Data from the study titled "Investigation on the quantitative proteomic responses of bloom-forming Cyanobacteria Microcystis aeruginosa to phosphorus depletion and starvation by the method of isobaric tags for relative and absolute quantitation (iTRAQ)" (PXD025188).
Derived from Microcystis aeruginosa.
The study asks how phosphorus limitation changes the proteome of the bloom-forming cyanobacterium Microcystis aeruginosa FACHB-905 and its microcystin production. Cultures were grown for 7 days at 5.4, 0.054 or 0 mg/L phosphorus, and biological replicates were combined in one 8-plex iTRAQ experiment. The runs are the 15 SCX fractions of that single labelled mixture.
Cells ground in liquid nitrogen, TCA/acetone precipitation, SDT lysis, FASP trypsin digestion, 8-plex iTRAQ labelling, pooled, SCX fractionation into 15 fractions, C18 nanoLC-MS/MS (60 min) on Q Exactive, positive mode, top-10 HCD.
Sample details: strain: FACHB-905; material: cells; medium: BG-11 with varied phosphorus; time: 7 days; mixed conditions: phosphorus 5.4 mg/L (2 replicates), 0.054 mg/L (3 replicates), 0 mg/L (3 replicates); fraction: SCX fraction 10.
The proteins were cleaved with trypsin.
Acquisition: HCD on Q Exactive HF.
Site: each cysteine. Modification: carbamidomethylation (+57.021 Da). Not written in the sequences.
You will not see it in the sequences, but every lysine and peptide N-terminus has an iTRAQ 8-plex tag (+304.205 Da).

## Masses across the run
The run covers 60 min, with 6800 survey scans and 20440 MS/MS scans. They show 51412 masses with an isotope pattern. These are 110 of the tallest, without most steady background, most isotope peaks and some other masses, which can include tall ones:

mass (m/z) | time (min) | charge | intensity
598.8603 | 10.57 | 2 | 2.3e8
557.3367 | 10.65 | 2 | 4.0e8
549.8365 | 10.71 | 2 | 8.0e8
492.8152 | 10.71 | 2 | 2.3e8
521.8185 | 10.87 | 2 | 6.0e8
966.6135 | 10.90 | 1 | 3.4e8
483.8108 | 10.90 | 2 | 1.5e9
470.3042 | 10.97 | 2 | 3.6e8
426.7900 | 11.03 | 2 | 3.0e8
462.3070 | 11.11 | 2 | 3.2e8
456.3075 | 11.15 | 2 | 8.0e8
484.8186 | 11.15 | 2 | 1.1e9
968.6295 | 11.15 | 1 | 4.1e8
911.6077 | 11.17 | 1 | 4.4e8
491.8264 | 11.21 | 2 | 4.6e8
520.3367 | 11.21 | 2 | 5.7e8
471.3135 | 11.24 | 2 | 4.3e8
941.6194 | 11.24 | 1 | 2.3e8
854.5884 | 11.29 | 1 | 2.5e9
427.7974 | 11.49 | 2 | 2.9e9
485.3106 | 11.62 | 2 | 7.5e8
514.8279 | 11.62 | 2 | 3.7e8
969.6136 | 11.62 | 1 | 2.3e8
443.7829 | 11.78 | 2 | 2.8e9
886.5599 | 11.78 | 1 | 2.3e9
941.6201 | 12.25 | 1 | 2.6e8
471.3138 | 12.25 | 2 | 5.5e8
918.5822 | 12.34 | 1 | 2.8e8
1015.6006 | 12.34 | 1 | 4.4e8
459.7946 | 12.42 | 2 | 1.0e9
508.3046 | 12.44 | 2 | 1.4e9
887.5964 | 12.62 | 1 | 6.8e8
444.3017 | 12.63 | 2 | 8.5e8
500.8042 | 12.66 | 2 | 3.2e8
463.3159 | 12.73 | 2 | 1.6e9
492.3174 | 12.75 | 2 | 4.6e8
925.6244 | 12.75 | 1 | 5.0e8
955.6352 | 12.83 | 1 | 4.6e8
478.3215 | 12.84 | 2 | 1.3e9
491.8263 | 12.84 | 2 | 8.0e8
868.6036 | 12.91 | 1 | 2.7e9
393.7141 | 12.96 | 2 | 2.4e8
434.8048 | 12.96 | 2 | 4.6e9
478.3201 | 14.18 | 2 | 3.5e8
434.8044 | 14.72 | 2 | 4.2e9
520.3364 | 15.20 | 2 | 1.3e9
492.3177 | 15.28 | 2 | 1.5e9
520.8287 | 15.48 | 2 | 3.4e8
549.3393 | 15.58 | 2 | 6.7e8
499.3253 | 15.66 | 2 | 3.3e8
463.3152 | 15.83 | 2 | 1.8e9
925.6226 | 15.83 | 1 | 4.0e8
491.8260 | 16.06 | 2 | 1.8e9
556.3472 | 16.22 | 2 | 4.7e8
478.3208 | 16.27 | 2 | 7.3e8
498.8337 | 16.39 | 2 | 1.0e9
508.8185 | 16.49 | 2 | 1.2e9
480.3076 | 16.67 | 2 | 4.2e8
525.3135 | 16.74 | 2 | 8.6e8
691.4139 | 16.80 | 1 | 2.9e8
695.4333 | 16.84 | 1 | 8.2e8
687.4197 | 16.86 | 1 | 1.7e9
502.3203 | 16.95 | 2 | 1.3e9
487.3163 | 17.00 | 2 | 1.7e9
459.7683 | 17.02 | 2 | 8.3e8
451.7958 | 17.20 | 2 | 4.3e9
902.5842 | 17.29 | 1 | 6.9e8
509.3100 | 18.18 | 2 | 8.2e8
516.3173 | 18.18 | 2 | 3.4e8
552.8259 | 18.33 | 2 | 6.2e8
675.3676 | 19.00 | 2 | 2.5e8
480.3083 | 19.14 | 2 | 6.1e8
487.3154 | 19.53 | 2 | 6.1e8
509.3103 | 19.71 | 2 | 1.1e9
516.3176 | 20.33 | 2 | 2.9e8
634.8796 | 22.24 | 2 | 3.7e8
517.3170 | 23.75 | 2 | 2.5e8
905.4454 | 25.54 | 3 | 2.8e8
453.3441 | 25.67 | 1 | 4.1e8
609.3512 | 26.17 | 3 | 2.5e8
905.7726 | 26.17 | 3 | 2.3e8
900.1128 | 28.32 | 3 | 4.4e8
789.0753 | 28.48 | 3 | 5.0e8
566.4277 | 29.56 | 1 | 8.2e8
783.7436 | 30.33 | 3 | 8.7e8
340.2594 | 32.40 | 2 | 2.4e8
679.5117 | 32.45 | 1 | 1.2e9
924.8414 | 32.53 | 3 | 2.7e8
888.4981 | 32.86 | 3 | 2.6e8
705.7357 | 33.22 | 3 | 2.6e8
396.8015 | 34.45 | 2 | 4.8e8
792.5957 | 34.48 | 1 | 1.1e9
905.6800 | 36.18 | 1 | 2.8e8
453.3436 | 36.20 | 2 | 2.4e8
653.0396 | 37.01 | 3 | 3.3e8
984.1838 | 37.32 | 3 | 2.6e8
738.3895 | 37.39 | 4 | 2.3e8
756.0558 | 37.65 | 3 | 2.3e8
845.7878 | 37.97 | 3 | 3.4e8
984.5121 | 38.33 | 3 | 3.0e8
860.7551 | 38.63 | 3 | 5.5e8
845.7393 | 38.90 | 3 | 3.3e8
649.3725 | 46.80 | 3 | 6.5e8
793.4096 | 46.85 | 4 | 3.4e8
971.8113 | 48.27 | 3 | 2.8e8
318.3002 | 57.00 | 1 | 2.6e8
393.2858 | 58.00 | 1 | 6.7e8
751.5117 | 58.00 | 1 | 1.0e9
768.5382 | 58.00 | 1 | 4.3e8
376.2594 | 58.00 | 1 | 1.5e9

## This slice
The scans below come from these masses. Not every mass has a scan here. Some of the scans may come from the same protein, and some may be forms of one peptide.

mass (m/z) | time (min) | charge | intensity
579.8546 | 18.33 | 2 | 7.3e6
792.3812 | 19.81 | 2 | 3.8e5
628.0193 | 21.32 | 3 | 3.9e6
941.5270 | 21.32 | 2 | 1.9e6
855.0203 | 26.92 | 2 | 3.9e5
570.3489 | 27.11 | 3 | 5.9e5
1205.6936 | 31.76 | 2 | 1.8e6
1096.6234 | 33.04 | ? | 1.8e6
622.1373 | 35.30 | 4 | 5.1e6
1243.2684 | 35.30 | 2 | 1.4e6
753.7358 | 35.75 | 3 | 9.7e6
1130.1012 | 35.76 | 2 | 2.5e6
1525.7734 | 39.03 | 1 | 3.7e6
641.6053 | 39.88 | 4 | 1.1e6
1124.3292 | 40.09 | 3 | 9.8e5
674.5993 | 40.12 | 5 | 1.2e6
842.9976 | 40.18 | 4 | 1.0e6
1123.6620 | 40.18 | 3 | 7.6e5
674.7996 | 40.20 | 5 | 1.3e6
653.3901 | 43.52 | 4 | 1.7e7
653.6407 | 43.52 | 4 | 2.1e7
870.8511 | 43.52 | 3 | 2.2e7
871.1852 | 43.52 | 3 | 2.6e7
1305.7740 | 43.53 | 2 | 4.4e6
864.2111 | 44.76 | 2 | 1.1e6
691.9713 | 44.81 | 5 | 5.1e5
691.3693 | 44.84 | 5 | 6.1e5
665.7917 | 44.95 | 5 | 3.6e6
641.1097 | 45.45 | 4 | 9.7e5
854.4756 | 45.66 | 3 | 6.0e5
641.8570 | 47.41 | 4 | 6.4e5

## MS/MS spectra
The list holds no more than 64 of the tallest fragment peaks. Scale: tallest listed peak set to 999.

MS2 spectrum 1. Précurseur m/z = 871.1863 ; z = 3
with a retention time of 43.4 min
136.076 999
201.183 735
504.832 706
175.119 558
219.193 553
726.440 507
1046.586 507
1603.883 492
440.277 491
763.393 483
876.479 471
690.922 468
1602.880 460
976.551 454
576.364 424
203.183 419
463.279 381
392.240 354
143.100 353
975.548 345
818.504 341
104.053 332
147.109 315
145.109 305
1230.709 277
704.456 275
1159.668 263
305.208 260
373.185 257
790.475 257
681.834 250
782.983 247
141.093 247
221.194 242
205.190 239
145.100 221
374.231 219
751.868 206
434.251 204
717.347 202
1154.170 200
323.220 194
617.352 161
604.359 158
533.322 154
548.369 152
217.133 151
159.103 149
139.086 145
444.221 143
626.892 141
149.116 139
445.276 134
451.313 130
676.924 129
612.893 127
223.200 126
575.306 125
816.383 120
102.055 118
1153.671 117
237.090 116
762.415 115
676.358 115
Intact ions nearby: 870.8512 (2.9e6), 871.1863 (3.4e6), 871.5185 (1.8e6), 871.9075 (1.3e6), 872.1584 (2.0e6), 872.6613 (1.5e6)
Peak annotations: 175.119: y1 +R; 575.306: y5; 676.358: y6 +T; 763.393: y7 +S; 876.479: y8 +I; 975.548: y9 +V; 1046.586: y10 +A; 1159.668: y11 +L; 1230.709: y12 +A; 1602.880: y15 +PFQ; 392.240: b1 +S; 463.279: b2 +A; 576.364: b3 +L; 504.832: b4^2 +K; 626.892: b6^2 +PF; 690.922: b7^2 +Q; 726.440: b8^2 +A; 782.983: b9^2 +L; 818.504: b10^2 +A; 445.276: b2-H2O; 548.369: a3; 373.185: PFQ internal; 444.221: PFQA internal; 102.055: Imm-E; 976.551: y9 iso1; 1603.883: y15 iso1
First choice: SALKPFQALAVISTGTLER selected as M+1
Match confidence: 0.99
Close rivals: -
Protein: L-asparaginase II (MAE_05540, B0JP65)

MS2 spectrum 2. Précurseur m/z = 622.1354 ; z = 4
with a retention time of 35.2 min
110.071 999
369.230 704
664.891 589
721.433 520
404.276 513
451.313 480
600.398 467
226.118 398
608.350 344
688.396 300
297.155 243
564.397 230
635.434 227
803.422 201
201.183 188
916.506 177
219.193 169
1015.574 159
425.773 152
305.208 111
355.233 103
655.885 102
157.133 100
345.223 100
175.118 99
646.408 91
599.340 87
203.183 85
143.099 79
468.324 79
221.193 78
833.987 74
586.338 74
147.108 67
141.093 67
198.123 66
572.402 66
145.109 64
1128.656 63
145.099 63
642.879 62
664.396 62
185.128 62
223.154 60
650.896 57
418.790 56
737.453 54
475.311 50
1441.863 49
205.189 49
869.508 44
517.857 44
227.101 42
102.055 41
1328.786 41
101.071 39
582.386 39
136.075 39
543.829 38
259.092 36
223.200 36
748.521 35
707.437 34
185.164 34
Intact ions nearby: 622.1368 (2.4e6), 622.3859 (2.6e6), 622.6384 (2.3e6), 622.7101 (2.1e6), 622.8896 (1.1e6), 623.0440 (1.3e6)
Peak annotations: 451.313: y1 +K; 564.397: y2 +L; 635.434: y3 +A; 748.521: y4 +I; 404.276: b1 +V; 608.350: b8^2; 1328.786: b9 +I; 664.891: b9^2; 1441.863: b10 +I; 721.433: b10^2; 833.987: b12^2 +PQ; 869.508: b13^2 +A; 599.340: b8-H2O^2; 655.885: b9-H2O^2; 297.155: PQA internal; 101.071: Imm-Q; 102.055: Imm-E
First choice: VTERPNITIIPQAIALK
Match confidence: 0.99
Close rivals: -
Protein: L-aspartate oxidase (nadB, B0JNP0)

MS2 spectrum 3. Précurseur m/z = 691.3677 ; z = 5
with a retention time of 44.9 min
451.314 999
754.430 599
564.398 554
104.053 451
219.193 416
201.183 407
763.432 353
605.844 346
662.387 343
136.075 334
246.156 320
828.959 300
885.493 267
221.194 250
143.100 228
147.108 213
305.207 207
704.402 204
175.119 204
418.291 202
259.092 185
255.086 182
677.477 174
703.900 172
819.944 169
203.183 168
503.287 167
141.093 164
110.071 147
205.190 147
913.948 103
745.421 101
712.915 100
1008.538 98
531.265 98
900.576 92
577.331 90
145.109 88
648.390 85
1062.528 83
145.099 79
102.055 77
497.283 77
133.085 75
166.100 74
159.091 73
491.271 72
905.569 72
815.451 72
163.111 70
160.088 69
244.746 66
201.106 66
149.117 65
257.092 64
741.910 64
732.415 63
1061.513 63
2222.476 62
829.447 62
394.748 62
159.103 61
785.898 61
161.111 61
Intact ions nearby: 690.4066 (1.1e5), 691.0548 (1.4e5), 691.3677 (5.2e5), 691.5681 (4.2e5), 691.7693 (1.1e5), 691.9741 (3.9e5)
Peak annotations: 451.314: y1 +K; 564.398: y2 +L; 677.477: y3 +L; 905.569: y5 +PM; 491.271: b2 +GE; 577.331: b5^2 +KET; 605.844: b6^2 +G; 662.387: b7^2 +I; 712.915: b8^2 +T; 763.432: b9^2 +T; 828.959: b10^2 +M; 885.493: b11^2 +L; 1008.538: b13^2 +MD; 703.900: b8-H2O^2; 704.402: b8-NH3^2; 754.430: b9-H2O^2; 819.944: b10-H2O^2; 102.055: Imm-E; 104.053: Imm-M
First choice: GEKETGITTMLMDAGMDTGPMLLK
Match confidence: 0.99
Close rivals: -
Protein: Methionyl-tRNA formyltransferase (fmt, B0JY70)

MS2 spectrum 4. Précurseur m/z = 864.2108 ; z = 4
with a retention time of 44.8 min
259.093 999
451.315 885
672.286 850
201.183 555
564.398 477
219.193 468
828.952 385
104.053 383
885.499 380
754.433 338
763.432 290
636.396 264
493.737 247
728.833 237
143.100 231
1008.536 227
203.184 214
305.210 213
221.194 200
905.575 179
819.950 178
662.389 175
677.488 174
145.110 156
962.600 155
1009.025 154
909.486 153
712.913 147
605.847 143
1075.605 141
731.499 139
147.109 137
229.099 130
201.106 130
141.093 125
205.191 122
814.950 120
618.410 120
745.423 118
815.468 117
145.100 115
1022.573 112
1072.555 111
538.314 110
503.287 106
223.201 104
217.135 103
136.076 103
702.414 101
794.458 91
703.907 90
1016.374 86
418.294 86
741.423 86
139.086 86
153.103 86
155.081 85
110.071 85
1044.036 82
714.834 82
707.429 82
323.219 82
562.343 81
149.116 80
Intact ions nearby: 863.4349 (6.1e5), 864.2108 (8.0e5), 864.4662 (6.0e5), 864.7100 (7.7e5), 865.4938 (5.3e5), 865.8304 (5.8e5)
Peak annotations: 451.315: y1 +K; 564.398: y2 +L; 677.488: y3 +L; 905.575: y5 +PM; 962.600: y6 +G; 605.847: b6^2; 662.389: b7^2 +I; 712.913: b8^2 +T; 763.432: b9^2 +T; 828.952: b10^2 +M; 885.499: b11^2 +L; 1008.536: b13^2 +MD; 1044.036: b14^2 +A; 1072.555: b15^2 +G; 703.907: b8-H2O^2; 754.433: b9-H2O^2; 819.950: b10-H2O^2; 104.053: Imm-M; 305.210: tag ion
First choice: GEKETGITTMLMDAGMDTGPMLLK selected as M+1
Match confidence: 0.99
Close rivals: -
Protein: Methionyl-tRNA formyltransferase (fmt, B0JY70)

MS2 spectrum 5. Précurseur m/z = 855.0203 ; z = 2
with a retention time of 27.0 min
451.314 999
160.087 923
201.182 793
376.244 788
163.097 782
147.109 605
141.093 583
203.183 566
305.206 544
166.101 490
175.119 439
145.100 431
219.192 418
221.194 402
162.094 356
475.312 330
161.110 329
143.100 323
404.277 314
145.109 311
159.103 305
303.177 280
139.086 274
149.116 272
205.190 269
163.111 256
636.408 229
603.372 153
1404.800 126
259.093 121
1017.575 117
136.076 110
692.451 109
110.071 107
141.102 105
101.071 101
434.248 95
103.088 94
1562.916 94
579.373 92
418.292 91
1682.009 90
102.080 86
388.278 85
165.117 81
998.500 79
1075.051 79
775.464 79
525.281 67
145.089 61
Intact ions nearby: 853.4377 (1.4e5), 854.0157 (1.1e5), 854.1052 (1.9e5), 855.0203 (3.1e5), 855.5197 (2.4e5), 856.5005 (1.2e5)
Peak annotations: 451.314: y1 +K; 579.373: y2 +Q; 692.451: y3 +L; 376.244: b1 +A; 475.312: b2 +V; 603.372: b3 +Q; 775.464: b5 +TA; 1017.575: b7 +EI; 101.071: Imm-Q
First choice: AVQTAEILQK
Match confidence: 0.99
Close rivals: -
Protein: SixA type phosphohistidine phosphatase (MAE_04930, B0JP04)

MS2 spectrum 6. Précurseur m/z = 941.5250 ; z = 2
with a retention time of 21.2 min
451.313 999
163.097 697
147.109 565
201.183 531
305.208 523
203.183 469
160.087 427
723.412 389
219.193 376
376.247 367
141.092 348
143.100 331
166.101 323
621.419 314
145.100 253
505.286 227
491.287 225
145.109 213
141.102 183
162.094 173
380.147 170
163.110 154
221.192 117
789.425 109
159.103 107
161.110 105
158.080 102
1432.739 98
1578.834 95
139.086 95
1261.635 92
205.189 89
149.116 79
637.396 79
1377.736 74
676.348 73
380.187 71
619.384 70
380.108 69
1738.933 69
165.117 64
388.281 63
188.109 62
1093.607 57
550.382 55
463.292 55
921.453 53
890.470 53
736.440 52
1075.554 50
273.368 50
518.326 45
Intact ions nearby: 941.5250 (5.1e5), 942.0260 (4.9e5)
Peak annotations: 451.313: y1 +K; 550.382: y2 +V; 621.419: y3 +A; 736.440: y4 +D; 1093.607: y8; 1377.736: y12; 376.247: b1 +A; 505.286: b2 +E; 676.348: b5 +GGG; 789.425: b6 +L; 890.470: b7 +T; 1075.554: b9 +GQ; 1261.635: b11 +AD; 305.208: tag ion
First choice: AEGGGLTGQADAVK
Match confidence: 0.99
Close rivals: -
Protein: Small ribosomal subunit protein uS9 (rpsI, B0JY34)

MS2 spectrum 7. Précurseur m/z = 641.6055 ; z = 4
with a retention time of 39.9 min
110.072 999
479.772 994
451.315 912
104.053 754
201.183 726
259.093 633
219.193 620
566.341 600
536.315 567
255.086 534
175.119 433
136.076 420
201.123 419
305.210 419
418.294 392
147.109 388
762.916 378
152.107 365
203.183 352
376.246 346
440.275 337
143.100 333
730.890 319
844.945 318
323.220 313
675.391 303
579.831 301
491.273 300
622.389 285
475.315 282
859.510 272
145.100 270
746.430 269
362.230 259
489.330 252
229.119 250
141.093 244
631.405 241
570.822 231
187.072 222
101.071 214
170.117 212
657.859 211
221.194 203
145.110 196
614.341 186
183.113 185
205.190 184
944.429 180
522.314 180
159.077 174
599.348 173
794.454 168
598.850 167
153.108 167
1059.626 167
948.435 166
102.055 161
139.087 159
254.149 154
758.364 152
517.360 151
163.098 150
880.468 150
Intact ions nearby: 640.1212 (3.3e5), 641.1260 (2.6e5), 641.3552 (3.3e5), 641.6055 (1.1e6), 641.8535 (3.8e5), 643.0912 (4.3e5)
Peak annotations: 451.315: y1 +K; 566.341: y2 +D; 794.454: y4 +DL; 376.246: b1 +A; 489.330: b2 +L; 675.391: b4 +GE; 746.430: b5 +A; 859.510: b6 +L; 1059.626: b8 +IS; 598.850: b9^2 +H; 762.916: b12^2 +VNN[Deamidated]; 102.055: Imm-E; 104.053: Imm-M; 110.072: Imm-H; 305.210: tag ion; 599.348: b9^2 iso1
First choice: ALGEALISHVNN[Deamidated]LMDLDK selected as M+1
Match confidence: 0.55
Close rivals: ALGEALISHVN[Deamidated]NLMDLDK selected as M+1, 0.35
Protein: DUF2993 domain-containing protein (MAE_34030, B0JME0)

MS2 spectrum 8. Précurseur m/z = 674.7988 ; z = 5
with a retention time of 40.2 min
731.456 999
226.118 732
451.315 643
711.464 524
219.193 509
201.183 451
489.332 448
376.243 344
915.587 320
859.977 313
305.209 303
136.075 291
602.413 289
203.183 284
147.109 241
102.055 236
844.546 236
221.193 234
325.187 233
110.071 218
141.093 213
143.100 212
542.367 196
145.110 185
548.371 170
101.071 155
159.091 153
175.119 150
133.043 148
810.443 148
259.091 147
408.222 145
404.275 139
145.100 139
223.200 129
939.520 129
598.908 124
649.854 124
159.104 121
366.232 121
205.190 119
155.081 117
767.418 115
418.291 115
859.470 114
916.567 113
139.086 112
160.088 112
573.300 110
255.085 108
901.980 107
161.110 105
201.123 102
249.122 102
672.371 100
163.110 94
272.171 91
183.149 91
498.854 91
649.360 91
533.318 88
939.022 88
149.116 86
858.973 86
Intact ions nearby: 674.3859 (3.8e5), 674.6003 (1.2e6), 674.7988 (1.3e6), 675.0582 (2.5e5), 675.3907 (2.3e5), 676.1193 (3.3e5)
Peak annotations: 451.315: y1 +K; 498.854: y3^2 +LK; 542.367: y4^2 +S; 598.908: y5^2 +I; 711.464: y8^2 +PGA; 376.243: b1 +A; 489.332: b2 +L; 602.413: b3 +L; 731.456: b4 +E; 844.546: b5 +I; 915.587: b6 +A; 226.118: PGA internal; 325.187: PQV internal; 573.300: PQVTF internal; 672.371: PQVTFV internal; 101.071: Imm-Q; 102.055: Imm-E; 133.043: Imm-C(cam); 305.209: tag ion
First choice: ALLEIAPQVTFVCSNPGAISLKK selected as M+1
Match confidence: 0.80
Close rivals: ALLEIAPQVTFVCSN[Deamidated]PGAISLKK, 0.15
Protein: Flavoprotein (MAE_61610, B0JKC9)

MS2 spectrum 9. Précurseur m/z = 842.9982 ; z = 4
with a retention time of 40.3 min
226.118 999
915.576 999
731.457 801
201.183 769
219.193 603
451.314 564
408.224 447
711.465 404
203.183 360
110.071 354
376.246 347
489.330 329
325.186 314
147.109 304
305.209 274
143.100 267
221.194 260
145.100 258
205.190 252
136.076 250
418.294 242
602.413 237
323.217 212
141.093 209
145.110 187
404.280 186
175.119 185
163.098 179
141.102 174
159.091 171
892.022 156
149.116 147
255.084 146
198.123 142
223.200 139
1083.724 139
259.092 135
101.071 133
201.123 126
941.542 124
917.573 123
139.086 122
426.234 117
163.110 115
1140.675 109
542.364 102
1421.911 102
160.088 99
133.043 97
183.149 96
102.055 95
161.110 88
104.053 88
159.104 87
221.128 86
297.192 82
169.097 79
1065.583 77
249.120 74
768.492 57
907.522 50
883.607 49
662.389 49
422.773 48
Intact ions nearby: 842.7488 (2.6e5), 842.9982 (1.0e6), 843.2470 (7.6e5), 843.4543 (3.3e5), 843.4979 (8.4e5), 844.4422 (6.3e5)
Peak annotations: 451.314: y1 +K; 883.607: y2 +K; 1083.724: y4 +SL; 542.364: y4^2; 1421.911: y8; 711.465: y8^2; 768.492: y9^2 +N; 892.022: y11^2 +CS; 941.542: y12^2 +V; 1065.583: y14^2 +TF; 376.246: b1 +A; 489.330: b2 +L; 602.413: b3 +L; 731.457: b4 +E; 915.576: b6 +IA; 1140.675: b8 +PQ; 226.118: PGA internal; 325.186: PQV internal; 426.234: PQVT internal; 101.071: Imm-Q; 102.055: Imm-E; 133.043: Imm-C(cam); 305.209: tag ion
First choice: ALLEIAPQVTFVCSNPGAISLKK
Match confidence: 0.99
Close rivals: -
Protein: Flavoprotein (MAE_61610, B0JKC9)

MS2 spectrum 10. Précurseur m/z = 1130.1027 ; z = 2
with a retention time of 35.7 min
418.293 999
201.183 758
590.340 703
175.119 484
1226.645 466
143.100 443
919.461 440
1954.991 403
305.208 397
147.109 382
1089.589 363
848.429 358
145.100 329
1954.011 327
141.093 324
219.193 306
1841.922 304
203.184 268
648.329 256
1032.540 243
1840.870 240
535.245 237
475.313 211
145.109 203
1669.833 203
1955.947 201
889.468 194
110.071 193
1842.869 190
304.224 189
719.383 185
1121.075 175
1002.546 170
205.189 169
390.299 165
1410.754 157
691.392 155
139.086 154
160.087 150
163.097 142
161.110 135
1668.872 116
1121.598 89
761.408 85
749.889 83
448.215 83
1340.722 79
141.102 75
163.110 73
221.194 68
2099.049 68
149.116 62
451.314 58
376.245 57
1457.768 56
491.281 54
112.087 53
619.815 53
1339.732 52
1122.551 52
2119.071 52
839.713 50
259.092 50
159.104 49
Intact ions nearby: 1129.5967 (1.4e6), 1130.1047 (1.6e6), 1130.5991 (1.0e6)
Peak annotations: 175.119: y1 +R; 448.215: y4 +SGE; 535.245: y5 +S; 648.329: y6 +L; 761.408: y7 +I; 889.468: y8 +Q; 1002.546: y9 +L; 1089.589: y10 +S; 1226.645: y11 +H; 1339.732: y12 +I; 1410.754: y13 +A; 1668.872: y15 +EE; 1840.870: y17 +GD; 418.293: b1 +I; 475.313: b2 +G; 590.340: b3 +D; 719.383: b4 +E; 848.429: b5 +E; 919.461: b6 +A; 1032.540: b7 +I; 1954.991: b16; 619.815: b9-H2O^2; 390.299: a1; 691.392: a4; 1121.075: prec-NH3^2; 259.092: EE internal; 110.071: Imm-H; 112.087: Imm-R-NH3; 305.208: tag ion
First choice: IGDEEAIHSLQILSSGER selected as M+1
Match confidence: 0.99
Close rivals: -
Protein: AAA+ ATPase domain-containing protein (MAE_47850, B0JVL4)

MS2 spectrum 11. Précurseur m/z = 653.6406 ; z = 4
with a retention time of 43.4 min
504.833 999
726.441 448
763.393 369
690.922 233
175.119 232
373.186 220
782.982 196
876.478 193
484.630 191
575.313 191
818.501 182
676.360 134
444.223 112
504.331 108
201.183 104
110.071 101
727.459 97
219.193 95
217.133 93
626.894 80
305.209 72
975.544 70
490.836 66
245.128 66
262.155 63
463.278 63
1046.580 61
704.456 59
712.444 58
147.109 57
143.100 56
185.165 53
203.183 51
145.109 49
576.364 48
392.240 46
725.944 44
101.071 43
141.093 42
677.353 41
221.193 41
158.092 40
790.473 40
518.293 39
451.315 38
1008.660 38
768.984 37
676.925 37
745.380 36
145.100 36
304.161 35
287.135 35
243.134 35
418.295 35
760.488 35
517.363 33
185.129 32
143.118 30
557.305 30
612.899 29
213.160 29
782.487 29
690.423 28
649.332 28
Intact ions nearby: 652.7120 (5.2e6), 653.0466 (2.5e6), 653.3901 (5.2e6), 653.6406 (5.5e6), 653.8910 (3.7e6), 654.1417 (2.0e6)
Peak annotations: 175.119: y1 +R; 304.161: y2 +E; 518.293: y4 +TL; 575.313: y5 +G; 676.360: y6 +T; 763.393: y7 +S; 876.478: y8 +I; 975.544: y9 +V; 1046.580: y10 +A; 392.240: b1 +S; 463.278: b2 +A; 576.364: b3 +L; 1008.660: b4 +K; 504.833: b4^2; 626.894: b6^2 +PF; 690.922: b7^2 +Q; 726.441: b8^2 +A; 782.982: b9^2 +L; 818.501: b10^2 +A; 158.092: y1-NH3; 287.135: y2-NH3; 557.305: y5-H2O; 745.380: y7-H2O; 185.129: AL internal; 185.165: VI-CO internal; 213.160: VI internal; 217.133: PF-CO internal; 243.134: LE internal; 245.128: PF internal; 373.186: PFQ internal; 444.223: PFQA internal; 101.071: Imm-Q; 305.209: tag ion
First choice: SALKPFQALAVISTGTLER selected as M+1
Match confidence: 0.99
Close rivals: -
Protein: L-asparaginase II (MAE_05540, B0JP65)

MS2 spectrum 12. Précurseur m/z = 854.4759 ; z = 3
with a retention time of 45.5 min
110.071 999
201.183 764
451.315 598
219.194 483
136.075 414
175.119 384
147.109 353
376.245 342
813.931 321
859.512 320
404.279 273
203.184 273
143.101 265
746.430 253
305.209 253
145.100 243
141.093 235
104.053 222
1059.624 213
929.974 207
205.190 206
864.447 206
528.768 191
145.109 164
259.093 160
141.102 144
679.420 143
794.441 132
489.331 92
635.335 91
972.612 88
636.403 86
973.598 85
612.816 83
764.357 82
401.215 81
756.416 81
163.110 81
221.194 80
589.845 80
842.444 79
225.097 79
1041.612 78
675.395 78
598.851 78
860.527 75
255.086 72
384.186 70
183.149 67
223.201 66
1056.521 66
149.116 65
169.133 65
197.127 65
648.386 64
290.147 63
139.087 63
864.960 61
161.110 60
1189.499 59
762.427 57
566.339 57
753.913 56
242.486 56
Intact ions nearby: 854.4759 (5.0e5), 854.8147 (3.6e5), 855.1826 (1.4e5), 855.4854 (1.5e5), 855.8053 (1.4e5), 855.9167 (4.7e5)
Peak annotations: 451.315: y1 +K; 566.339: y2 +D; 679.420: y3 +L; 794.441: y4 +D; 376.245: b1 +A; 489.331: b2 +L; 675.395: b4 +GE; 746.430: b5 +A; 859.512: b6 +L; 972.612: b7 +I; 1059.624: b8 +S; 598.851: b9^2 +H; 648.386: b10^2 +V; 762.427: b12^2 +NN; 1041.612: b8-H2O; 589.845: b9-H2O^2; 753.913: b12-NH3^2; 104.053: Imm-M; 110.071: Imm-H; 305.209: tag ion
First choice: ALGEALISHVNNLMDLDK
Match confidence: 0.99
Close rivals: -
Protein: DUF2993 domain-containing protein (MAE_34030, B0JME0)

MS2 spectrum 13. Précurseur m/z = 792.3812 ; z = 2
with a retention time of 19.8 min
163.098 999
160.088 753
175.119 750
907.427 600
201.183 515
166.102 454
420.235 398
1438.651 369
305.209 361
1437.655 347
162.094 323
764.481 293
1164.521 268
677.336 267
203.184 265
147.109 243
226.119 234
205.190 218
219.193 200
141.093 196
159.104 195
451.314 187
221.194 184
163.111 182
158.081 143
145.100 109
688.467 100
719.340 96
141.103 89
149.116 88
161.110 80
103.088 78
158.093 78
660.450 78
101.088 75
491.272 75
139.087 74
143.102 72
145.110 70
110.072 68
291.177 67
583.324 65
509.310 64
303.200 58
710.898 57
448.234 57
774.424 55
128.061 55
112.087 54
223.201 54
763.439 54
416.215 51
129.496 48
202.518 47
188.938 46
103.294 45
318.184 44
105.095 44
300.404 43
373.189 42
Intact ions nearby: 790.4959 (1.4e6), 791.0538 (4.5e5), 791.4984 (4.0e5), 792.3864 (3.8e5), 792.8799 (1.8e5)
Peak annotations: 175.119: y1 +R; 719.340: y6; 907.427: y8 +ST; 1164.521: y11 +AAD; 420.235: b1 +D; 491.272: b2 +A; 677.336: b4 +AD; 158.093: y1-NH3; 112.087: Imm-R-NH3; 305.209: tag ion
First choice: DAADSTPQFGDR
Match confidence: 0.90
Close rivals: -
Protein: Delta-aminolevulinic acid dehydratase (hemB, B0JQT0)

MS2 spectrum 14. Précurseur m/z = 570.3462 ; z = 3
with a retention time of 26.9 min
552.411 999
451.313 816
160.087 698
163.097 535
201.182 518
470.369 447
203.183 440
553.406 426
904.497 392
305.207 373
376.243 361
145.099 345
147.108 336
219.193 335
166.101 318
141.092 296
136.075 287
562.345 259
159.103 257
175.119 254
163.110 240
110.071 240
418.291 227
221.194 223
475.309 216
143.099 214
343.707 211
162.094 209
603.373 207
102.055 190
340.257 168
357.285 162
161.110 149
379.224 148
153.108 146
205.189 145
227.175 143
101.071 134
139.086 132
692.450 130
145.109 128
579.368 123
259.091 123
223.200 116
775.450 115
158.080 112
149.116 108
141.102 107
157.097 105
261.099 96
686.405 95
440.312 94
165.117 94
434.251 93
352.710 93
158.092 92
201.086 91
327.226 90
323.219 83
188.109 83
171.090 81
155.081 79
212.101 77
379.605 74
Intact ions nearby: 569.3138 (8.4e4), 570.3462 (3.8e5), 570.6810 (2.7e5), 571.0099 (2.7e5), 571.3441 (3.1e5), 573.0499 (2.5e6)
Same neutral mass as scan 5, in a different charge state and at about the same time. Shared peaks include that scan's b1, b2, b3, b5, y1, y2 and y3.
Peak annotations: 451.313: y1 +K; 579.368: y2 +Q; 692.450: y3 +L; 376.243: b1 +A; 475.309: b2 +V; 603.373: b3 +Q; 775.450: b5 +TA; 904.497: b6 +E; 562.345: y2-NH3; 686.405: b4-H2O; 101.071: Imm-Q; 102.055: Imm-E; 305.207: tag ion
First choice: AVQTAEILQK
Match confidence: 0.90
Close rivals: -
Protein: SixA type phosphohistidine phosphatase (MAE_04930, B0JP04)

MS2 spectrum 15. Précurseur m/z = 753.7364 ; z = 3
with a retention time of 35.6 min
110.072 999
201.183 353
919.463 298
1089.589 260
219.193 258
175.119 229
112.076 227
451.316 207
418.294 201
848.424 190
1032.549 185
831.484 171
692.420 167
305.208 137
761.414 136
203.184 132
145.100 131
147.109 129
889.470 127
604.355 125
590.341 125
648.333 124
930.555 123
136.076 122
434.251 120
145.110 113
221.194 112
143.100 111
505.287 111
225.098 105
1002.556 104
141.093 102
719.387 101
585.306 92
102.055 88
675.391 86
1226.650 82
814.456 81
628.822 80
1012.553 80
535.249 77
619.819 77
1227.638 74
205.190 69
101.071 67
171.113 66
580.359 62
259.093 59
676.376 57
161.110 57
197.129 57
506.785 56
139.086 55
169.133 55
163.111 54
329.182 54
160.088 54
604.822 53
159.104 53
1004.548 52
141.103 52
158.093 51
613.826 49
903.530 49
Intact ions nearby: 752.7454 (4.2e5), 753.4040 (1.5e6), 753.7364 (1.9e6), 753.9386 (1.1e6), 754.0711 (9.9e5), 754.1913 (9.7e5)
Peak annotations: 175.119: y1 +R; 535.249: y5; 648.333: y6 +L; 761.414: y7 +I; 889.470: y8 +Q; 1002.556: y9 +L; 1089.589: y10 +S; 1226.650: y11 +H; 613.826: y11^2; 418.294: b1 +I; 590.341: b3 +GD; 719.387: b4 +E; 848.424: b5 +E; 919.463: b6 +A; 1032.549: b7 +I; 585.306: b8^2 +H; 628.822: b9^2 +S; 158.093: y1-NH3; 604.822: y11-H2O^2; 619.819: b9-H2O^2; 1004.548: a7; 225.098: HS internal; 259.093: EE internal; 329.182: SLQ internal; 101.071: Imm-Q; 102.055: Imm-E; 110.072: Imm-H
First choice: IGDEEAIHSLQILSSGER selected as M+1
Match confidence: 0.99
Close rivals: -
Protein: AAA+ ATPase domain-containing protein (MAE_47850, B0JVL4)

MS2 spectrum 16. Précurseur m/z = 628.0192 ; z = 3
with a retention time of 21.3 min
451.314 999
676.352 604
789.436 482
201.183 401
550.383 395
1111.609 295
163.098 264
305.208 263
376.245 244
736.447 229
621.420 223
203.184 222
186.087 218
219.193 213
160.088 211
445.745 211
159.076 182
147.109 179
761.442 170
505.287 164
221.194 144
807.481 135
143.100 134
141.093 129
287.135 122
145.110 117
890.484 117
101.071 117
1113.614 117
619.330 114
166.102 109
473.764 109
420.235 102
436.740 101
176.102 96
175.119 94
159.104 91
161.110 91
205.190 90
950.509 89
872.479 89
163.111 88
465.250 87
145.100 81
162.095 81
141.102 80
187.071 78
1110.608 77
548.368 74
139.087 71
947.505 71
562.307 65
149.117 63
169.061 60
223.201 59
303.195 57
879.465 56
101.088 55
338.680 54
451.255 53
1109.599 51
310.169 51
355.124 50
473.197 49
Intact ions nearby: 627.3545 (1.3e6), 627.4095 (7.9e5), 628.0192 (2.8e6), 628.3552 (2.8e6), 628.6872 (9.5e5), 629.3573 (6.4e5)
Same neutral mass as scan 6, in a different charge state and at about the same time. The peaks in common include that scan's b2, b5, b6, b7, y1, y2, y3 and y4.
Peak annotations: 451.314: y1 +K; 550.383: y2 +V; 621.420: y3 +A; 736.447: y4 +D; 807.481: y5 +A; 376.245: b1 +A; 505.287: b2 +E; 562.307: b3 +G; 619.330: b4 +G; 676.352: b5 +G; 789.436: b6 +L; 890.484: b7 +T; 947.505: b8 +G; 872.479: b7-H2O; 761.442: a6; 287.135: TGQ internal; 101.071: Imm-Q; 305.208: tag ion
First choice: AEGGGLTGQADAVK
Match confidence: 0.99
Close rivals: -
Protein: Small ribosomal subunit protein uS9 (rpsI, B0JY34)

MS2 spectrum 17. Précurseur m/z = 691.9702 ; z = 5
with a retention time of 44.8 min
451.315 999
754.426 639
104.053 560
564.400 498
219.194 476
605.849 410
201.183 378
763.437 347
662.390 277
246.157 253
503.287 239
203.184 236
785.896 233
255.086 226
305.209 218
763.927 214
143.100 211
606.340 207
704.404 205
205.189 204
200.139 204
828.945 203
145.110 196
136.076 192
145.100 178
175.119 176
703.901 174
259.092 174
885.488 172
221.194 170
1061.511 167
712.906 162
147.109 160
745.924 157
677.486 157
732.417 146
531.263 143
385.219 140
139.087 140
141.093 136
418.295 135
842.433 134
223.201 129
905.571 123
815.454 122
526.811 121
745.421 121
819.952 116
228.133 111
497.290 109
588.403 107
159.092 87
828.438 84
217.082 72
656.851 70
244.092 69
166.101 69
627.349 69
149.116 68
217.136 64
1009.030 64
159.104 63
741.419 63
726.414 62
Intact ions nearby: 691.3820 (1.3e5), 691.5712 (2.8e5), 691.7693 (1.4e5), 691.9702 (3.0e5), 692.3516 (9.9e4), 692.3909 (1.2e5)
Peak annotations: 451.315: y1 +K; 564.400: y2 +L; 677.486: y3 +L; 905.571: y5 +PM; 842.433: y13^2; 526.811: b4^2; 605.849: b6^2 +TG; 662.390: b7^2 +I; 712.906: b8^2 +T; 763.437: b9^2 +T; 828.945: b10^2 +M; 885.488: b11^2 +L; 703.901: b8-H2O^2; 704.404: b8-NH3^2; 754.426: b9-H2O^2; 819.952: b10-H2O^2; 217.082: DT internal; 244.092: DAG internal; 104.053: Imm-M; 305.209: tag ion
First choice: GEKETGITTMLMDAGMDTGPMLLK selected as M+3
Match confidence: 0.90
Close rivals: -
Protein: Methionyl-tRNA formyltransferase (fmt, B0JY70)

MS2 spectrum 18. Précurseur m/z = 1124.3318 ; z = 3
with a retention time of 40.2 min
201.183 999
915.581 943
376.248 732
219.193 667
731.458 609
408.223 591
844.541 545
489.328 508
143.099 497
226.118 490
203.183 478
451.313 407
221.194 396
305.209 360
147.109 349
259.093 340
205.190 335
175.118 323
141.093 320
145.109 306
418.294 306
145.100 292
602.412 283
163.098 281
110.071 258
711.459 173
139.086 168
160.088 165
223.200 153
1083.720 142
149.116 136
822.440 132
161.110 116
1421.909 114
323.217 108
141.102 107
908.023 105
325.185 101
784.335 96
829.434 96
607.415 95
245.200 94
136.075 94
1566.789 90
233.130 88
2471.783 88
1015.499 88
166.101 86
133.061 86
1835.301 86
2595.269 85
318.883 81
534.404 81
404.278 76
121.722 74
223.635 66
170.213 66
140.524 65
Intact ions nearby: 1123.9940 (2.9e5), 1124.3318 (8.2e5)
Peak annotations: 451.313: y1 +K; 1083.720: y4 +SLK; 1421.909: y8; 711.459: y8^2; 376.248: b1 +A; 489.328: b2 +L; 602.412: b3 +L; 731.458: b4 +E; 844.541: b5 +I; 915.581: b6 +A; 226.118: PGA internal; 325.185: PQV internal; 305.209: tag ion
First choice: ALLEIAPQVTFVCSNPGAISLKK selected as M+2
Match confidence: 0.85
Close rivals: something unlisted, 0.15
Protein: Flavoprotein (MAE_61610, B0JKC9)

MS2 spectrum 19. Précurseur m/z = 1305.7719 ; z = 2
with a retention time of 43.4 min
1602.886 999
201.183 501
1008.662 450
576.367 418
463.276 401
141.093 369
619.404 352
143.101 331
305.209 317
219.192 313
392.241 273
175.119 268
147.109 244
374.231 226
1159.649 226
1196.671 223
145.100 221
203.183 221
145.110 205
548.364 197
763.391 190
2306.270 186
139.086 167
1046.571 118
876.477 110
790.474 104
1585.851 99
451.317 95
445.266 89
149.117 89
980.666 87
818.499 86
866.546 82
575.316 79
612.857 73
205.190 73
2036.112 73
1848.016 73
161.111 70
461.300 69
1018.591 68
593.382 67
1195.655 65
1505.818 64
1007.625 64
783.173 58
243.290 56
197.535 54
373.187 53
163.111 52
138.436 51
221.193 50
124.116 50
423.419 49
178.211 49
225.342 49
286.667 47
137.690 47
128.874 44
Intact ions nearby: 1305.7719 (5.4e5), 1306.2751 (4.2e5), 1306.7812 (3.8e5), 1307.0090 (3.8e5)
Peak annotations: 175.119: y1 +R; 575.316: y5; 763.391: y7 +ST; 876.477: y8 +I; 1046.571: y10 +AV; 1159.649: y11 +L; 1505.818: y14 +FQA; 1602.886: y15 +P; 392.241: b1 +S; 463.276: b2 +A; 576.367: b3 +L; 1008.662: b4 +K; 818.499: b10^2; 1585.851: y15-NH3; 445.266: b2-H2O; 548.364: a3; 980.666: a4; 373.187: PFQ internal; 305.209: tag ion
First choice: SALKPFQALAVISTGTLER
Match confidence: 0.99
Close rivals: -
Protein: L-asparaginase II (MAE_05540, B0JP65)

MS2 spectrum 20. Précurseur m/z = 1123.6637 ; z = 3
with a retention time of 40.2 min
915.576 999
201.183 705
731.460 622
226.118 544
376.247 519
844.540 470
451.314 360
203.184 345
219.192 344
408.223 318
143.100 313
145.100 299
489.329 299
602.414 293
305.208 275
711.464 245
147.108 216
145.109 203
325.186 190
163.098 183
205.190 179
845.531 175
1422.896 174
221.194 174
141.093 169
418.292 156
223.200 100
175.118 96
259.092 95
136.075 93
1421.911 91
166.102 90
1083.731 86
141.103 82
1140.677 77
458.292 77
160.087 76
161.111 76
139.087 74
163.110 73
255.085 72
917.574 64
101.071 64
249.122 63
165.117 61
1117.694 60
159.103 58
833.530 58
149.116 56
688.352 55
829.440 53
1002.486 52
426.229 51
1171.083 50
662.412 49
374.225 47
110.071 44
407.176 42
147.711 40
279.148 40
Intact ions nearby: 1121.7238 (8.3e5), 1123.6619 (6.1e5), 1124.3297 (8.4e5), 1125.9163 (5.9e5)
The same neutral mass as scan 9, in a different charge state and at about the same time. Shared peaks include scan 9's b3, b4, b6, b8, y1, y4, y8 and y8^2.
Peak annotations: 451.314: y1 +K; 1083.731: y4 +SLK; 1421.911: y8; 711.464: y8^2; 376.247: b1 +A; 489.329: b2 +L; 602.414: b3 +L; 731.460: b4 +E; 844.540: b5 +I; 915.576: b6 +A; 1140.677: b8 +PQ; 226.118: PGA internal; 325.186: PQV internal; 426.229: PQVT internal; 101.071: Imm-Q; 305.208: tag ion
First choice: ALLEIAPQVTFVCSNPGAISLKK
Match confidence: 0.90
Close rivals: -
Protein: Flavoprotein (MAE_61610, B0JKC9)

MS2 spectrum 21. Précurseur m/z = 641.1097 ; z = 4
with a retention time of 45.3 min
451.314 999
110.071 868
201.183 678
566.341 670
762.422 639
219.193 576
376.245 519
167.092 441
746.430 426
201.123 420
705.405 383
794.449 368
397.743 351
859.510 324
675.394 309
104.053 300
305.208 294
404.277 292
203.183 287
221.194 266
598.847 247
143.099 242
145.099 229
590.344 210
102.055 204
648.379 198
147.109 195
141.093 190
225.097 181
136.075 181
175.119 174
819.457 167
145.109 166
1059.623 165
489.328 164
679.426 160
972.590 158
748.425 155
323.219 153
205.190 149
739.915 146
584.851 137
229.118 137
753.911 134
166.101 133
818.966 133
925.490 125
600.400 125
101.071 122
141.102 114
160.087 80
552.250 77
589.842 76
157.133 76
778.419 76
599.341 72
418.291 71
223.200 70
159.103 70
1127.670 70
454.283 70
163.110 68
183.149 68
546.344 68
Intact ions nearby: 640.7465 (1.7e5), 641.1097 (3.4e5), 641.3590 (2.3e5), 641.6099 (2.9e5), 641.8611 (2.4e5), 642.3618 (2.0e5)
The same neutral mass as scan 12, in a different charge state and at about the same time. Recurring here: that scan's b8, b9^2, b10^2, b12^2, y1, y2, y3 and y4.
Peak annotations: 451.314: y1 +K; 566.341: y2 +D; 679.426: y3 +L; 794.449: y4 +D; 925.490: y5 +M; 376.245: b1 +A; 489.328: b2 +L; 546.344: b3 +G; 675.394: b4 +E; 746.430: b5 +A; 859.510: b6 +L; 972.590: b7 +I; 1059.623: b8 +S; 598.847: b9^2 +H; 648.379: b10^2 +V; 705.405: b11^2 +N; 762.422: b12^2 +N; 818.966: b13^2 +L; 589.842: b9-H2O^2; 753.911: b12-NH3^2; 201.123: IS internal; 225.097: SH internal; 229.118: DL internal; 102.055: Imm-E; 104.053: Imm-M; 110.071: Imm-H; 305.208: tag ion
First choice: ALGEALISHVNNLMDLDK
Match confidence: 0.99
Close rivals: -
Protein: DUF2993 domain-containing protein (MAE_34030, B0JME0)

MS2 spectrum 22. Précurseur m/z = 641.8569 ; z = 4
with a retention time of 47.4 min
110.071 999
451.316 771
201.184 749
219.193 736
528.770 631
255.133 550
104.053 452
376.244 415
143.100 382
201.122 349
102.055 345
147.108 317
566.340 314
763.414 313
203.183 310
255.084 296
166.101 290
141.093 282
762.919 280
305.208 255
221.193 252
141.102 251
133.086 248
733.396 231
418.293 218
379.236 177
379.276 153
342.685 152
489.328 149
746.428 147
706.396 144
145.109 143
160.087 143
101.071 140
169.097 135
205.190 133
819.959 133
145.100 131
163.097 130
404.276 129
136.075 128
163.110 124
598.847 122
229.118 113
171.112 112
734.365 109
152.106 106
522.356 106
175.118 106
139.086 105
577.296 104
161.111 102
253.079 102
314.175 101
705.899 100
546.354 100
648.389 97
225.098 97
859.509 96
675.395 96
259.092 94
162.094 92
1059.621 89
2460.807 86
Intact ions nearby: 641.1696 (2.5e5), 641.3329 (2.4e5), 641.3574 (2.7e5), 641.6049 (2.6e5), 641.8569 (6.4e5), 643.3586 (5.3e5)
Peak annotations: 451.316: y1 +K; 566.340: y2 +D; 376.244: b1 +A; 489.328: b2 +L; 546.354: b3 +G; 675.395: b4 +E; 746.428: b5 +A; 859.509: b6 +L; 1059.621: b8 +IS; 598.847: b9^2 +H; 648.389: b10^2 +V; 705.899: b11^2 +N[Deamidated]; 762.919: b12^2 +N; 102.055: Imm-E; 104.053: Imm-M; 110.071: Imm-H; 305.208: tag ion; 706.396: b11^2 iso1; 763.414: b12^2 iso1
First choice: ALGEALISHVN[Deamidated]NLMDLDK selected as M+2
Match confidence: 0.65
Close rivals: ALGEALISHVNN[Deamidated]LMDLDK selected as M+2, 0.25
Protein: DUF2993 domain-containing protein (MAE_34030, B0JME0)

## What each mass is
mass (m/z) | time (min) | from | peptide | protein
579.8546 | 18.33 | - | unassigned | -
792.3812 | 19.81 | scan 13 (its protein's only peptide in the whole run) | DAADSTPQFGDR | hemB (rests on one peptide)
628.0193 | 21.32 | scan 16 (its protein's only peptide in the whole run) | AEGGGLTGQADAVK | rpsI (rests on one peptide)
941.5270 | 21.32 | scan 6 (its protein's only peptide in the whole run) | AEGGGLTGQADAVK | rpsI (rests on one peptide)
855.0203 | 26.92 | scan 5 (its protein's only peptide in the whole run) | AVQTAEILQK | SixA type phosphohistidine phosphatase (B0JP04) (rests on one peptide)
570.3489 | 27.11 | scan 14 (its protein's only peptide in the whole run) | AVQTAEILQK | SixA type phosphohistidine phosphatase (B0JP04) (rests on one peptide)
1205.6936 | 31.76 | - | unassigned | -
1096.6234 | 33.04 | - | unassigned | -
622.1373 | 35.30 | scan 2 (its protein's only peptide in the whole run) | VTERPNITIIPQAIALK | nadB (rests on one peptide)
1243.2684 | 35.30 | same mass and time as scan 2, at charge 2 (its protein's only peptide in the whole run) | VTERPNITIIPQAIALK | nadB (rests on one peptide)
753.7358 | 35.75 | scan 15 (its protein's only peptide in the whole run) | IGDEEAIHSLQILSSGER selected as M+1 | AAA+ ATPase domain-containing protein (B0JVL4) (rests on one peptide)
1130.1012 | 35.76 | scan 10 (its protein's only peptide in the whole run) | IGDEEAIHSLQILSSGER selected as M+1 | AAA+ ATPase domain-containing protein (B0JVL4) (rests on one peptide)
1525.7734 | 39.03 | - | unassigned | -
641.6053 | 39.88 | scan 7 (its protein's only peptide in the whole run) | ALGEALISHVNN[Deamidated]LMDLDK selected as M+1 (uncertain) | DUF2993 domain-containing protein (B0JME0) (rests on one peptide)
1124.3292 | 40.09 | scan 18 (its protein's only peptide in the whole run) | ALLEIAPQVTFVCSNPGAISLKK selected as M+2 | Flavoprotein (B0JKC9) (rests on one peptide)
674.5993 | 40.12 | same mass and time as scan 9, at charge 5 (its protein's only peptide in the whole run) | ALLEIAPQVTFVCSNPGAISLKK | Flavoprotein (B0JKC9) (rests on one peptide)
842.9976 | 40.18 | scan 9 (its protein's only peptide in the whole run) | ALLEIAPQVTFVCSNPGAISLKK | Flavoprotein (B0JKC9) (rests on one peptide)
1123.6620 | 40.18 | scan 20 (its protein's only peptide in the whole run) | ALLEIAPQVTFVCSNPGAISLKK | Flavoprotein (B0JKC9) (rests on one peptide)
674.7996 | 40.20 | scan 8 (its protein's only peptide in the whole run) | ALLEIAPQVTFVCSNPGAISLKK selected as M+1 (uncertain) | Flavoprotein (B0JKC9) (rests on one peptide)
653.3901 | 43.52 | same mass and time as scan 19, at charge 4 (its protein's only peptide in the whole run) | SALKPFQALAVISTGTLER | L-asparaginase II (B0JP65) (rests on one peptide)
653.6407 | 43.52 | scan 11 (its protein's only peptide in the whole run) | SALKPFQALAVISTGTLER selected as M+1 | L-asparaginase II (B0JP65) (rests on one peptide)
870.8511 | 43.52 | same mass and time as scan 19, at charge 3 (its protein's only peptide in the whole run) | SALKPFQALAVISTGTLER | L-asparaginase II (B0JP65) (rests on one peptide)
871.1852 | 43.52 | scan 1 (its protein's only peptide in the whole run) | SALKPFQALAVISTGTLER selected as M+1 | L-asparaginase II (B0JP65) (rests on one peptide)
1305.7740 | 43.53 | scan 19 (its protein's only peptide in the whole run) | SALKPFQALAVISTGTLER | L-asparaginase II (B0JP65) (rests on one peptide)
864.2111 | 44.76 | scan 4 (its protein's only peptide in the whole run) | GEKETGITTMLMDAGMDTGPMLLK selected as M+1 | fmt (rests on one peptide)
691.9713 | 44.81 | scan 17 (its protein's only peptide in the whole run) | GEKETGITTMLMDAGMDTGPMLLK selected as M+3 | fmt (rests on one peptide)
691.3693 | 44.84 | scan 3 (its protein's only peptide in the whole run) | GEKETGITTMLMDAGMDTGPMLLK | fmt (rests on one peptide)
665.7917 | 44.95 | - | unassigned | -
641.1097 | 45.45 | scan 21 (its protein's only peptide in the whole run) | ALGEALISHVNNLMDLDK | DUF2993 domain-containing protein (B0JME0) (rests on one peptide)
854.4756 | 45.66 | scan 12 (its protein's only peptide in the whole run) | ALGEALISHVNNLMDLDK | DUF2993 domain-containing protein (B0JME0) (rests on one peptide)
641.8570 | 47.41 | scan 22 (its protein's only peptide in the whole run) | ALGEALISHVN[Deamidated]NLMDLDK selected as M+2 (uncertain) | DUF2993 domain-containing protein (B0JME0) (rests on one peptide)